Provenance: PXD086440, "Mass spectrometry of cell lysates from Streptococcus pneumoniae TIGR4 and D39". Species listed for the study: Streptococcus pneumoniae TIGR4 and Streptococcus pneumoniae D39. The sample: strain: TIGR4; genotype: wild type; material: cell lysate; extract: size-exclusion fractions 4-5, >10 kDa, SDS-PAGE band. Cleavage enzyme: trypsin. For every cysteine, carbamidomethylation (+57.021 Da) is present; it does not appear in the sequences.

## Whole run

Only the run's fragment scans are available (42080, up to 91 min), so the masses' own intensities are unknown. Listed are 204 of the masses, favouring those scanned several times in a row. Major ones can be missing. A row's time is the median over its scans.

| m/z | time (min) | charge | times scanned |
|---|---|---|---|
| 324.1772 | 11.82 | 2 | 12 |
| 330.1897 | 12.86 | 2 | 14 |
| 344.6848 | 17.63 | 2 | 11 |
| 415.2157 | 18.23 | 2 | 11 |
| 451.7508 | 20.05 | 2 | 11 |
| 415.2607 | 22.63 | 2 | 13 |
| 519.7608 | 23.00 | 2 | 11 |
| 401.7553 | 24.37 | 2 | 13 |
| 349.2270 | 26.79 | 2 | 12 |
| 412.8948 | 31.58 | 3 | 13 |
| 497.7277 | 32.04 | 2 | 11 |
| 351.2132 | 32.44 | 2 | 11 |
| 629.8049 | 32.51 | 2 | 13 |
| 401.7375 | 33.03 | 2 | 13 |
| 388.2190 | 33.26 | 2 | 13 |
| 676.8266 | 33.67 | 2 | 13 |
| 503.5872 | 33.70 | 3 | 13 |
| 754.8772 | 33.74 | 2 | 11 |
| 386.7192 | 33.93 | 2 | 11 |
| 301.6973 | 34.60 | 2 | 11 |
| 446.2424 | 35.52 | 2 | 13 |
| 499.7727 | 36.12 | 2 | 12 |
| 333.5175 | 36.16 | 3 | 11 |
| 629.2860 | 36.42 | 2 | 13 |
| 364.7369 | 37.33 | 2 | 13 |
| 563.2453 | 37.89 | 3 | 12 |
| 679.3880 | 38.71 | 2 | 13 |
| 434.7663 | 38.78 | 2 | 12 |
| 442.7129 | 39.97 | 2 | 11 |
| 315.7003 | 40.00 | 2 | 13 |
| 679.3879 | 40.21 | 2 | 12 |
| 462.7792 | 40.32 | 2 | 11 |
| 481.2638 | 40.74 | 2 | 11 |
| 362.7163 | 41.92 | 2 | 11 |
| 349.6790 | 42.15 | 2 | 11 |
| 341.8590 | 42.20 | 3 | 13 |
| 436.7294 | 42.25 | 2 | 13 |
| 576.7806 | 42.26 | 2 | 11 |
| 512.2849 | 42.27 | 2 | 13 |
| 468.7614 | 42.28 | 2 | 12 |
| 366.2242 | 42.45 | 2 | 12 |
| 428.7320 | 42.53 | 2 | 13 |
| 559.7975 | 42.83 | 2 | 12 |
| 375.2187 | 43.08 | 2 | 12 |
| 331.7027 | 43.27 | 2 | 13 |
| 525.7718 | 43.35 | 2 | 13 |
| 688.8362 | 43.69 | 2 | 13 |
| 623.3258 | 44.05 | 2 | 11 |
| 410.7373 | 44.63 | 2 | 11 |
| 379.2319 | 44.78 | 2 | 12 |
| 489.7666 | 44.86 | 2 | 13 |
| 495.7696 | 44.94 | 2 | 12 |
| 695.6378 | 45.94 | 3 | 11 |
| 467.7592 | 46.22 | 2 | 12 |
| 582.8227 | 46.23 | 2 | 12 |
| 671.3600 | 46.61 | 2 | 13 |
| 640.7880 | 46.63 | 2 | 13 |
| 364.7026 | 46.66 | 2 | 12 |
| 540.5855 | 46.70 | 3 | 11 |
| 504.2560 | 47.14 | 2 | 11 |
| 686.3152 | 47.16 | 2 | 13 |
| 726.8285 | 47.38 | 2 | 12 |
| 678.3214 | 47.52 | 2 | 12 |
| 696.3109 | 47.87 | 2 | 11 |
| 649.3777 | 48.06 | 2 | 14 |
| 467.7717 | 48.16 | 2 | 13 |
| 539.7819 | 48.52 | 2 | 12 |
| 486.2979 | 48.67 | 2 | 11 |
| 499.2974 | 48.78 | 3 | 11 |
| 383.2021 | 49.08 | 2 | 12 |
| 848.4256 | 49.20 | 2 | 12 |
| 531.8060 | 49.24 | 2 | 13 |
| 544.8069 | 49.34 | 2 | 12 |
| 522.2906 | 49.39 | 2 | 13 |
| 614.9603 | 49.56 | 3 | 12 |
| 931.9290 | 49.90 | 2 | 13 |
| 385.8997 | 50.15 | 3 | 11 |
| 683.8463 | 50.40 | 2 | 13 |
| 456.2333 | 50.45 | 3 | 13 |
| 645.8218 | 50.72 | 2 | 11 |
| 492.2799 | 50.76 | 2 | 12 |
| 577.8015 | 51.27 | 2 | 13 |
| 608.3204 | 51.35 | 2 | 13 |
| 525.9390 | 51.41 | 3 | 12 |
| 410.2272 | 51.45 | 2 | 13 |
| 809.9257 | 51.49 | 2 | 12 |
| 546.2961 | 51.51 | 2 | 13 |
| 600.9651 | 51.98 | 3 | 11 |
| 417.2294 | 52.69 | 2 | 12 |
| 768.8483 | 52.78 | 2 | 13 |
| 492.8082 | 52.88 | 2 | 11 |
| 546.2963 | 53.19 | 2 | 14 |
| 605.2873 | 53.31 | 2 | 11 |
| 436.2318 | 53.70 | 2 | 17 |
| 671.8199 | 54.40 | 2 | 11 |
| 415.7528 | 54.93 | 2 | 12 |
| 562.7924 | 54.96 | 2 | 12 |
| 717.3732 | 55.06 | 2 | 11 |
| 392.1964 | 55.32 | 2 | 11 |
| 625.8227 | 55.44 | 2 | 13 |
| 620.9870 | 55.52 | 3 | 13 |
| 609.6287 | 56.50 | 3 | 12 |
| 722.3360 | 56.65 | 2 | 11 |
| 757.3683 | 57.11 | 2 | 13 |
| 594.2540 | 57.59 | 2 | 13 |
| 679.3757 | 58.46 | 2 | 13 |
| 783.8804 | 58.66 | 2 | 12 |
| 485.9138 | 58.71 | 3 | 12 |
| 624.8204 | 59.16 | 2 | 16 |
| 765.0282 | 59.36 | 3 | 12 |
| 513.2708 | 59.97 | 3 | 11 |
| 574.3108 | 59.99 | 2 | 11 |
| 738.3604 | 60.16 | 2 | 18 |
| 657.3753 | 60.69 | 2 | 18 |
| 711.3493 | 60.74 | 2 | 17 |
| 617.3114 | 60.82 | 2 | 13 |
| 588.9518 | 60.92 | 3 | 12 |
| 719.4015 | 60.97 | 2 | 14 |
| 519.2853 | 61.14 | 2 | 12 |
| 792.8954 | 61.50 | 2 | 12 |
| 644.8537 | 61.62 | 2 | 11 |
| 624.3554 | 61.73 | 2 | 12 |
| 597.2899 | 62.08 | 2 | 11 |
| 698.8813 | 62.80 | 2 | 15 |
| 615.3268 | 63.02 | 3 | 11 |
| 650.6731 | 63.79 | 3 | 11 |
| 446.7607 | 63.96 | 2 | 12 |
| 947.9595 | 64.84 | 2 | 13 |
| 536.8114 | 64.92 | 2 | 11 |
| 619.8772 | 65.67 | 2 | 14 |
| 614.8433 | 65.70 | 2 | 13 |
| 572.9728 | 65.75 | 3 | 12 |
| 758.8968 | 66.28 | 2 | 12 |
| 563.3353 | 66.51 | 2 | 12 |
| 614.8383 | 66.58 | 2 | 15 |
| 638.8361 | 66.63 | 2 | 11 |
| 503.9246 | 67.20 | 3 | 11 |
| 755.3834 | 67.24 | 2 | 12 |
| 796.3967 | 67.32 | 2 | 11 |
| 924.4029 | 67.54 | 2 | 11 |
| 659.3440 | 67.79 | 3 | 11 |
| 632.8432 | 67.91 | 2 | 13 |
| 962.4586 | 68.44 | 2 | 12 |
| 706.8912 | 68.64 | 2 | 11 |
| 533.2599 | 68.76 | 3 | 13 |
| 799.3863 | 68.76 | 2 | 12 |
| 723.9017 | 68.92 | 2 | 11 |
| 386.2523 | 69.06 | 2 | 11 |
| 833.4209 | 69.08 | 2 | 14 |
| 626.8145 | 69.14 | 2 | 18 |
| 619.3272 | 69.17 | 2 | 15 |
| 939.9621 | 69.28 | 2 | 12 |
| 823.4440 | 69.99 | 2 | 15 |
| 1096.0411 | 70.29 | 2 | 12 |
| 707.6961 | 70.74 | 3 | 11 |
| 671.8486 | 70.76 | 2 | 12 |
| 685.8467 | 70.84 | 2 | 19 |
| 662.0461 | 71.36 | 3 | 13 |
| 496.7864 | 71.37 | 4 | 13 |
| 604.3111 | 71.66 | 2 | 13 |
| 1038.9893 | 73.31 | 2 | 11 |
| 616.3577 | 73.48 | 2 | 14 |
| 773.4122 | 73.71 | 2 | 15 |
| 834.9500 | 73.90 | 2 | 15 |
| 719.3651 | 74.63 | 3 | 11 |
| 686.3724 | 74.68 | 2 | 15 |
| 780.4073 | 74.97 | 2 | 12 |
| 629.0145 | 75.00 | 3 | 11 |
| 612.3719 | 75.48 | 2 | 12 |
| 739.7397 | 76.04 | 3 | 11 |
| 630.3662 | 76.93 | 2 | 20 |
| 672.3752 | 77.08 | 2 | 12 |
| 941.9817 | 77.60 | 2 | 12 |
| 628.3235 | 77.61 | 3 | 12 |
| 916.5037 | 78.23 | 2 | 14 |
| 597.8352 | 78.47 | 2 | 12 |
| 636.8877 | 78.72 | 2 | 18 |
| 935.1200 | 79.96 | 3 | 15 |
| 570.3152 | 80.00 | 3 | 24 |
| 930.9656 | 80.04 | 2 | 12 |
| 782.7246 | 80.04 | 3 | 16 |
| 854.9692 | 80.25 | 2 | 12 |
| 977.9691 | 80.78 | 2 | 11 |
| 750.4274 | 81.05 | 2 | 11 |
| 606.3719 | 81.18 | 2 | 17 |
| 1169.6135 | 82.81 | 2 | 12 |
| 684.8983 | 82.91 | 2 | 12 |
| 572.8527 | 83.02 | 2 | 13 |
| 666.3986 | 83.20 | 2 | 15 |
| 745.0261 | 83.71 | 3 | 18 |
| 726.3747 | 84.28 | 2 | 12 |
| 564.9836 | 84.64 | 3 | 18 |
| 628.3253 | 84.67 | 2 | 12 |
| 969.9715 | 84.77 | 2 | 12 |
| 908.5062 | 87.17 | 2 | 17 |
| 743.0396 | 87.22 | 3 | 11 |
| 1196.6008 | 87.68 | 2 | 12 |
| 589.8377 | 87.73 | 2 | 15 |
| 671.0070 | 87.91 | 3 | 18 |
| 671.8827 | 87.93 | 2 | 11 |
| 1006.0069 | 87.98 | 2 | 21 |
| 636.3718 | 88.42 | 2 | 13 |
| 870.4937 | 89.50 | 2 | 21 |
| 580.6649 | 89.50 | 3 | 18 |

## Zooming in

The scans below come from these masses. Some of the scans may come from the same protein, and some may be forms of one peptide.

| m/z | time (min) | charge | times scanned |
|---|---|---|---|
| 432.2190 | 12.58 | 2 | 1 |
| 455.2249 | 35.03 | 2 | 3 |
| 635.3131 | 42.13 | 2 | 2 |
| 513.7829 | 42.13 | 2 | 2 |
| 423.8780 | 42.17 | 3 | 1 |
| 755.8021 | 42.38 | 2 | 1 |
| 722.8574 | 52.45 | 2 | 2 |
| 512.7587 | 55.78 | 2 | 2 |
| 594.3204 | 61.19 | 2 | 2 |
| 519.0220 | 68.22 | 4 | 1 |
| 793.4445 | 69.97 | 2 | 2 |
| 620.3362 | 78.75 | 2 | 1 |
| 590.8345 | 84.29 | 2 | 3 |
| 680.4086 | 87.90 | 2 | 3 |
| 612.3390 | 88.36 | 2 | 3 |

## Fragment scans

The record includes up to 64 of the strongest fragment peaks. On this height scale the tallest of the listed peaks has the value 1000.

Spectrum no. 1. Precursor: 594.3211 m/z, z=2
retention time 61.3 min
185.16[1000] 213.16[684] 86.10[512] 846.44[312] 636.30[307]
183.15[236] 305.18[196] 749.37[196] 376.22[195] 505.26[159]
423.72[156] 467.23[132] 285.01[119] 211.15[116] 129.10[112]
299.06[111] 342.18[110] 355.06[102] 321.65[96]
Peak assignments: 305.18 = y3, 376.22 = y4, 505.26 = y5, 636.30 = y6, 749.37 = y7, 846.44 = y8, 423.72 = y8^2, 213.16 = b2, 129.10 = y1-18, 185.16 = a2, 342.18 = internal PIM, 86.10 = immonium L/I
Candidates, best first:
1. VLEPIMEATGK, probability 99%
From: Acetoin dehydrogenase complex, E2 component, dihydrolipoamide acetyltransferase, putative (SPD_1026, A0A0H2ZLY0)

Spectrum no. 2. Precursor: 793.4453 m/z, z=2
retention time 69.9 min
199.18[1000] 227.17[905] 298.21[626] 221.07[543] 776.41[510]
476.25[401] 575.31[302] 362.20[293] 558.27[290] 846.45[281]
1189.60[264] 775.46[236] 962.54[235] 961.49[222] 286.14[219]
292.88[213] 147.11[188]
Peak assignments: 147.11 = y1, 362.20 = y3, 476.25 = y4, 575.31 = y5, 961.49 = y9, 1189.60 = y11, 227.17 = b2, 298.21 = b3, 199.18 = a2
Candidates, best first:
1. LIAVDIDGTLVNSQK, probability 99%
From: Cof family protein (SP_1291, A0A0H2UQI8)

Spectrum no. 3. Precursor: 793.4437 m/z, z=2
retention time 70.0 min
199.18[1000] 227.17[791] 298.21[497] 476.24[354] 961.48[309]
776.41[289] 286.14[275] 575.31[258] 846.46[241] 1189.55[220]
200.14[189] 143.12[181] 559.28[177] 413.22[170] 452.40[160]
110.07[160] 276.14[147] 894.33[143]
Same precursor as scan 2 and at about the same time. Recurring here: that scan's b2, b3, y4, y5 and y9.
Peak assignments: 476.24 = y4, 575.31 = y5, 846.46 = y8, 961.48 = y9, 227.17 = b2, 298.21 = b3, 199.18 = a2
Candidates, best first:
1. LIAVDIDGTLVNSQK, probability 90%
From: Cof family protein (SP_1291, A0A0H2UQI8)

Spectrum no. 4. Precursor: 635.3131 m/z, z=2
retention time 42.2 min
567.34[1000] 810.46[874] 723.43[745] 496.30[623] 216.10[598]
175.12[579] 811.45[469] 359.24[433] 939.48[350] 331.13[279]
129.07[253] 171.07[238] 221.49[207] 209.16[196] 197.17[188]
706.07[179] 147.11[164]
Peak assignments: 175.12 = y1, 359.24 = y3, 496.30 = y4, 567.34 = y5, 723.43 = y7, 810.46 = y8, 216.10 = b2, 331.13 = b3
Candidates, best first:
1. TNDESGVAHAIR, probability 99%
From: Cof family protein (SP_1291, A0A0H2UQI8)

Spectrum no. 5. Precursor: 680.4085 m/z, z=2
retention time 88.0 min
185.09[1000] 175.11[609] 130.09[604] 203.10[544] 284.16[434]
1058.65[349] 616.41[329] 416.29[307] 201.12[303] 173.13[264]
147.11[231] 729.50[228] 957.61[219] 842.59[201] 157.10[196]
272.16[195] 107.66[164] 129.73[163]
Peak assignments: 147.11 = y1, 416.29 = y4, 616.41 = y6, 729.50 = y7, 957.61 = y9, 1058.65 = y10, 203.10 = b2, 130.09 = y1-17, 185.09 = b2-18, 284.16 = b3-18, 175.11 = a2, 272.16 = internal SLA
Candidates, best first:
1. TTVTDLLSLAVVK, probability 99%
From: Acetoin dehydrogenase complex, E2 component, dihydrolipoamide acetyltransferase, putative (SPD_1026, A0A0H2ZLY0)

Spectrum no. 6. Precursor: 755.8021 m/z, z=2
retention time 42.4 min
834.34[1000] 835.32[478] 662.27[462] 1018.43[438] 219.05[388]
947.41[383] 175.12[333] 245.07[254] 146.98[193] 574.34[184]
Peak assignments: 175.12 = y1, 662.27 = y5, 947.41 = y8, 1018.43 = y9, 245.07 = b2
Candidates, best first:
1. DETM[Oxidation]AIGDEENDR, probability 90%
From: Cof family protein (SP_1291, A0A0H2UQI8)

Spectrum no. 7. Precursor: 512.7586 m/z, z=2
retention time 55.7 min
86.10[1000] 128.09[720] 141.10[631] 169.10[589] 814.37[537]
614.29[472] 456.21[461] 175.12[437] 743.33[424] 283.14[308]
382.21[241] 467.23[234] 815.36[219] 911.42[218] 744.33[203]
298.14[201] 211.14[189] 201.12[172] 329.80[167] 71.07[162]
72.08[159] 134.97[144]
Peak assignments: 175.12 = y1, 614.29 = y4, 743.33 = y5, 814.37 = y6, 911.42 = y7, 456.21 = y7^2, 211.14 = b2, 141.10 = internal PA-28, 169.10 = internal PA, 86.10 = immonium L/I
Candidates, best first:
1. IPAEFYER, probability 99%
From: Cof family protein (SP_1291, A0A0H2UQI8)

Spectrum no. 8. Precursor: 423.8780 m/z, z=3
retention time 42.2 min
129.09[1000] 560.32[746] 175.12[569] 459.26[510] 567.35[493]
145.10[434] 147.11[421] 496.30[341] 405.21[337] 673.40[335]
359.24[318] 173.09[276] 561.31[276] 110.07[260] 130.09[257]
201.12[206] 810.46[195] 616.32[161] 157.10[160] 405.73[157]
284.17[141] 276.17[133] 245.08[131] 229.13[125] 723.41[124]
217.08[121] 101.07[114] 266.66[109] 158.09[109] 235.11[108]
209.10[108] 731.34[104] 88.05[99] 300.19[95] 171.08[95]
The same neutral mass as scan 4, in a different charge state and at about the same time. The peaks in common include that scan's y1, y3, y4, y7 and y8.
Peak assignments: 175.12 = y1, 359.24 = y3, 496.30 = y4, 284.17 = y5^2, 723.41 = y7, 810.46 = y8, 405.73 = y8^2, 158.09 = y1-17, 110.07 = immonium H
Candidates, best first:
1. TNDESGVAHAIR, probability 98%
From: Cof family protein (SP_1291, A0A0H2UQI8)

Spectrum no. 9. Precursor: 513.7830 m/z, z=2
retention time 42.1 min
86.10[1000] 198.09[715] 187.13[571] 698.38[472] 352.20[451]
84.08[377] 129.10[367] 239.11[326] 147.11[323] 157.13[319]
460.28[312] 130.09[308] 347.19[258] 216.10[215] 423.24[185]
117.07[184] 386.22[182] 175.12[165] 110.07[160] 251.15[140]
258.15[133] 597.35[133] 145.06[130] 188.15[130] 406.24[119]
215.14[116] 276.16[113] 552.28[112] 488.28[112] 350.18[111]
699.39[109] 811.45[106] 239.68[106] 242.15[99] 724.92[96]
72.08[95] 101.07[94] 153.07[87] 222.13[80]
Peak assignments: 147.11 = y1, 276.16 = y2, 347.19 = y3, 460.28 = y4, 698.38 = y6, 811.45 = y7, 406.24 = y7^2, 145.06 = b2, 216.10 = b3, 129.10 = y1-18, 130.09 = y1-17, 198.09 = b3-18, 117.07 = a2, 239.11 = internal TH, 251.15 = internal HL, 423.24 = internal AITH, 84.08 = immonium K-17, 86.10 = immonium L/I, 110.07 = immonium H
Candidates, best first:
1. GSAITHLAEK, probability 99%
From: Cof family protein (SP_1291, A0A0H2UQI8)

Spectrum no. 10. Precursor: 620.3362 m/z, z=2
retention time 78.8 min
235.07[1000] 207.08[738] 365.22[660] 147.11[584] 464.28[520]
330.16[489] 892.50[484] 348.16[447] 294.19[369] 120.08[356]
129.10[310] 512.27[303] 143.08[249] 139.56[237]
Peak assignments: 147.11 = y1, 294.19 = y2, 365.22 = y3, 464.28 = y4, 892.50 = y8, 235.07 = b2, 348.16 = b3, 129.10 = y1-18, 207.08 = a2, 120.08 = immonium F
Candidates, best first:
1. M[Oxidation]SLSELVVAFK, probability 99%
From: Acetoin dehydrogenase complex, E2 component, dihydrolipoamide acetyltransferase, putative (SPD_1026, A0A0H2ZLY0)

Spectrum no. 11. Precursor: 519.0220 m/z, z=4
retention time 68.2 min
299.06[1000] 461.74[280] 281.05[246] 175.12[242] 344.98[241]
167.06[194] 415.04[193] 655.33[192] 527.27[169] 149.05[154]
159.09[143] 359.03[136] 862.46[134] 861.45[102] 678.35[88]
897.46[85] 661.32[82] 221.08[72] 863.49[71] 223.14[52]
Peak assignments: 175.12 = y1, 527.27 = y5, 655.33 = y6, 897.46 = y8, 678.35 = b6, 661.32 = b6-17, 159.09 = immonium W
Candidates, best first:
1. IALEHNIAWQEIQGTGHR, probability 90%
From: Acetoin dehydrogenase complex, E2 component, dihydrolipoamide acetyltransferase, putative (SPD_1026, A0A0H2ZLY0)

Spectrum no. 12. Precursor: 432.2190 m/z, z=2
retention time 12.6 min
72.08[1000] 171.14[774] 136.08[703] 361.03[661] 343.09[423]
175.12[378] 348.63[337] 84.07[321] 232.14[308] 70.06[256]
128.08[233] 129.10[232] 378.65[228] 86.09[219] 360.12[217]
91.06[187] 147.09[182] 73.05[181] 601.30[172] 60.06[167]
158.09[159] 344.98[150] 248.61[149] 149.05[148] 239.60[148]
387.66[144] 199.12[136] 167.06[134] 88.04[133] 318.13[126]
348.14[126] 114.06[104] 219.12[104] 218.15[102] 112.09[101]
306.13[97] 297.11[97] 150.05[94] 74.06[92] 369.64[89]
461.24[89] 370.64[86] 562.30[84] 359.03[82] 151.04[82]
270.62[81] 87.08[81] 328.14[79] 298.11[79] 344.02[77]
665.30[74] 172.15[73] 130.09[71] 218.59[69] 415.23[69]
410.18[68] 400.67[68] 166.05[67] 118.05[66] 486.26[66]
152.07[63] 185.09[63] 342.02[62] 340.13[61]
Peak assignments: 218.15 = y2, 665.30 = y7, 129.10 = y1-18, 130.09 = y1-17, 601.30 = y7-64, 72.08 = immonium V
Candidates, best first:
1. VVDGM[Oxidation]AGAK, probability 30%
2. none of these, probability 70%
From: Acetoin dehydrogenase complex, E2 component, dihydrolipoamide acetyltransferase, putative (SPD_1026, A0A0H2ZLY0), if the peptide is right

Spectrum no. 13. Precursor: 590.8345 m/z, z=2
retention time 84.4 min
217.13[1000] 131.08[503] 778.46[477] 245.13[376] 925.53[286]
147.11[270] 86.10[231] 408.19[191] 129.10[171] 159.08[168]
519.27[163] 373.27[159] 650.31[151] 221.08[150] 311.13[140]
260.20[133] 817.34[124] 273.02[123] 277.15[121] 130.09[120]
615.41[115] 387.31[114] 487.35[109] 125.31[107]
Peak assignments: 147.11 = y1, 260.20 = y2, 373.27 = y3, 615.41 = y5, 778.46 = y6, 925.53 = y7, 159.08 = b2, 129.10 = y1-18, 130.09 = y1-17, 131.08 = a2, 217.13 = internal PF-28, 245.13 = internal PF, 277.15 = internal YL, 408.19 = internal PFY, 86.10 = immonium L/I
Candidates, best first:
1. SAPFYLELLK, probability 99%
From: Cof family protein (SP_1291, A0A0H2UQI8)

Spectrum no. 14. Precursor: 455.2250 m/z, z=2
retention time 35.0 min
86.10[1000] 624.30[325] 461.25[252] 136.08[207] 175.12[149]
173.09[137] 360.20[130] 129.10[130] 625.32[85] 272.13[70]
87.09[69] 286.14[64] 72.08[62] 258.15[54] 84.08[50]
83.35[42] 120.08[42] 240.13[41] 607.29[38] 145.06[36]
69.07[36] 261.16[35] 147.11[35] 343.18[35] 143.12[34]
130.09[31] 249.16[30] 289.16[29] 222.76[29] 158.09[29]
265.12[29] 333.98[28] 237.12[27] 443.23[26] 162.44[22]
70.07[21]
Peak assignments: 175.12 = y1, 289.16 = y2, 360.20 = y3, 461.25 = y4, 624.30 = y5, 286.14 = b3, 158.09 = y1-17, 272.13 = y2-17, 343.18 = y3-17, 607.29 = y5-17, 145.06 = a2, 258.15 = a3, 173.09 = internal TA, 237.12 = internal YT-28, 265.12 = internal YT, 86.10 = immonium L/I, 136.08 = immonium Y
Candidates, best first:
1. DGIYTANR, probability 99%
From: Cof family protein (SP_1291, A0A0H2UQI8)

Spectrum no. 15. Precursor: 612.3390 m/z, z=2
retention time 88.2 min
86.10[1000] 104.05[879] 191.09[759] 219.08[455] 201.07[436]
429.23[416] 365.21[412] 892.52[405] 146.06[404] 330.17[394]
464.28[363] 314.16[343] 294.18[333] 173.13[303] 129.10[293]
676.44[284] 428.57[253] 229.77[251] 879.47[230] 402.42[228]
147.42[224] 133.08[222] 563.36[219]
Against scan 10, the neutral mass is about 15.99 Da lighter. Shared peaks include that scan's y2, y3, y4 and y8. Shifted by that mass: scan 10's b2 to 219.08.
Peak assignments: 294.18 = y2, 365.21 = y3, 464.28 = y4, 563.36 = y5, 676.44 = y6, 892.52 = y8, 219.08 = b2, 129.10 = y1-18, 201.07 = b2-18, 314.16 = b3-18, 191.09 = a2, 330.17 = internal LSE, 86.10 = immonium L/I, 104.05 = immonium M
Candidates, best first:
1. MSLSELVVAFK, probability 99%
From: Acetoin dehydrogenase complex, E2 component, dihydrolipoamide acetyltransferase, putative (SPD_1026, A0A0H2ZLY0)

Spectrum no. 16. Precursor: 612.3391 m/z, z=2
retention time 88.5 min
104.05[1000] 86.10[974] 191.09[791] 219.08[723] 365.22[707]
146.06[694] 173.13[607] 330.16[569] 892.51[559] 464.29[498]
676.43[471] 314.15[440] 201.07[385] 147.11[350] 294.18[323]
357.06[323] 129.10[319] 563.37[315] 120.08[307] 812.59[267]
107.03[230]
Same precursor as scan 15 and at about the same time. Recurring here: that scan's b2, y2, y3, y4, y6 and y8.
Peak assignments: 147.11 = y1, 294.18 = y2, 365.22 = y3, 464.29 = y4, 676.43 = y6, 892.51 = y8, 219.08 = b2, 129.10 = y1-18, 201.07 = b2-18, 314.15 = b3-18, 191.09 = a2, 330.16 = internal LSE, 86.10 = immonium L/I, 104.05 = immonium M, 120.08 = immonium F
Candidates, best first:
1. MSLSELVVAFK, probability 99%
From: Acetoin dehydrogenase complex, E2 component, dihydrolipoamide acetyltransferase, putative (SPD_1026, A0A0H2ZLY0)

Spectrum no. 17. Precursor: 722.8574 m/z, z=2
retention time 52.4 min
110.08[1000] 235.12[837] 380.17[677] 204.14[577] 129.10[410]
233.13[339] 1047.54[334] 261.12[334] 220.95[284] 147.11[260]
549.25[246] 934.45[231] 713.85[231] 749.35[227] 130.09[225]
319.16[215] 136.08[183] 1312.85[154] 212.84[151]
Peak assignments: 147.11 = y1, 204.14 = y2, 319.16 = y3, 549.25 = y5, 934.45 = y9, 1047.54 = y10, 235.12 = b2, 129.10 = y1-18, 130.09 = y1-17, 380.17 = b3-18, 713.85 = prec-18^2, 233.13 = internal PY-28, 261.12 = internal PY, 136.08 = immonium Y
Candidates, best first:
1. HPYINASLTEDGK, probability 99%
From: Acetoin dehydrogenase complex, E2 component, dihydrolipoamide acetyltransferase, putative (SPD_1026, A0A0H2ZLY0)

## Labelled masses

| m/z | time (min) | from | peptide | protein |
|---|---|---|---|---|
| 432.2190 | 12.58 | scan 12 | VVDGM[Oxidation]AGAK (only a guess) | Acetoin dehydrogenase complex, E2 component, dihydrolipoamide acetyltransferase, putative (A0A0H2ZLY0), if the peptide is right |
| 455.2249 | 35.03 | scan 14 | DGIYTANR | Cof family protein (A0A0H2UQI8) |
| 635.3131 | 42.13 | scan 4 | TNDESGVAHAIR | Cof family protein (A0A0H2UQI8) |
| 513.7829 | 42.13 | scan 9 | GSAITHLAEK | Cof family protein (A0A0H2UQI8) |
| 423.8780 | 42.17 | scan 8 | TNDESGVAHAIR | Cof family protein (A0A0H2UQI8) |
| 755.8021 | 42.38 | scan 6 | DETM[Oxidation]AIGDEENDR | Cof family protein (A0A0H2UQI8) |
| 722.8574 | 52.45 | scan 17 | HPYINASLTEDGK | Acetoin dehydrogenase complex, E2 component, dihydrolipoamide acetyltransferase, putative (A0A0H2ZLY0) |
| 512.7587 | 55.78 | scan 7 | IPAEFYER | Cof family protein (A0A0H2UQI8) |
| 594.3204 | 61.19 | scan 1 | VLEPIMEATGK | Acetoin dehydrogenase complex, E2 component, dihydrolipoamide acetyltransferase, putative (A0A0H2ZLY0) |
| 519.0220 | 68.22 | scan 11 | IALEHNIAWQEIQGTGHR | Acetoin dehydrogenase complex, E2 component, dihydrolipoamide acetyltransferase, putative (A0A0H2ZLY0) |
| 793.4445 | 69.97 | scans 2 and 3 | LIAVDIDGTLVNSQK | Cof family protein (A0A0H2UQI8) |
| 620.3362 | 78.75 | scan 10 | M[Oxidation]SLSELVVAFK | Acetoin dehydrogenase complex, E2 component, dihydrolipoamide acetyltransferase, putative (A0A0H2ZLY0) |
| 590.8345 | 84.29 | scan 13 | SAPFYLELLK | Cof family protein (A0A0H2UQI8) |
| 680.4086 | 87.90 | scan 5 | TTVTDLLSLAVVK | Acetoin dehydrogenase complex, E2 component, dihydrolipoamide acetyltransferase, putative (A0A0H2ZLY0) |
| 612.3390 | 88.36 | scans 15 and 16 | MSLSELVVAFK | Acetoin dehydrogenase complex, E2 component, dihydrolipoamide acetyltransferase, putative (A0A0H2ZLY0) |

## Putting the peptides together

- Scans 1, 5, 10, 11, 15, 16 and 17: 5 peptides of Acetoin dehydrogenase complex, E2 component, dihydrolipoamide acetyltransferase, putative (SPD_1026, A0A0H2ZLY0). These scans cover residues 58-75, 162-172, 174-186, 191-203 and 234-244 of its 347 residues. Scan 12 may belong here too.
- Scans 2, 3, 4, 6, 7, 8, 9, 13 and 14: 7 peptides of Cof family protein (SP_1291, A0A0H2UQI8). These scans cover residues 5-19, 113-120, 169-176, 182-191, 197-206, 212-224 and 253-264 of its 268 residues.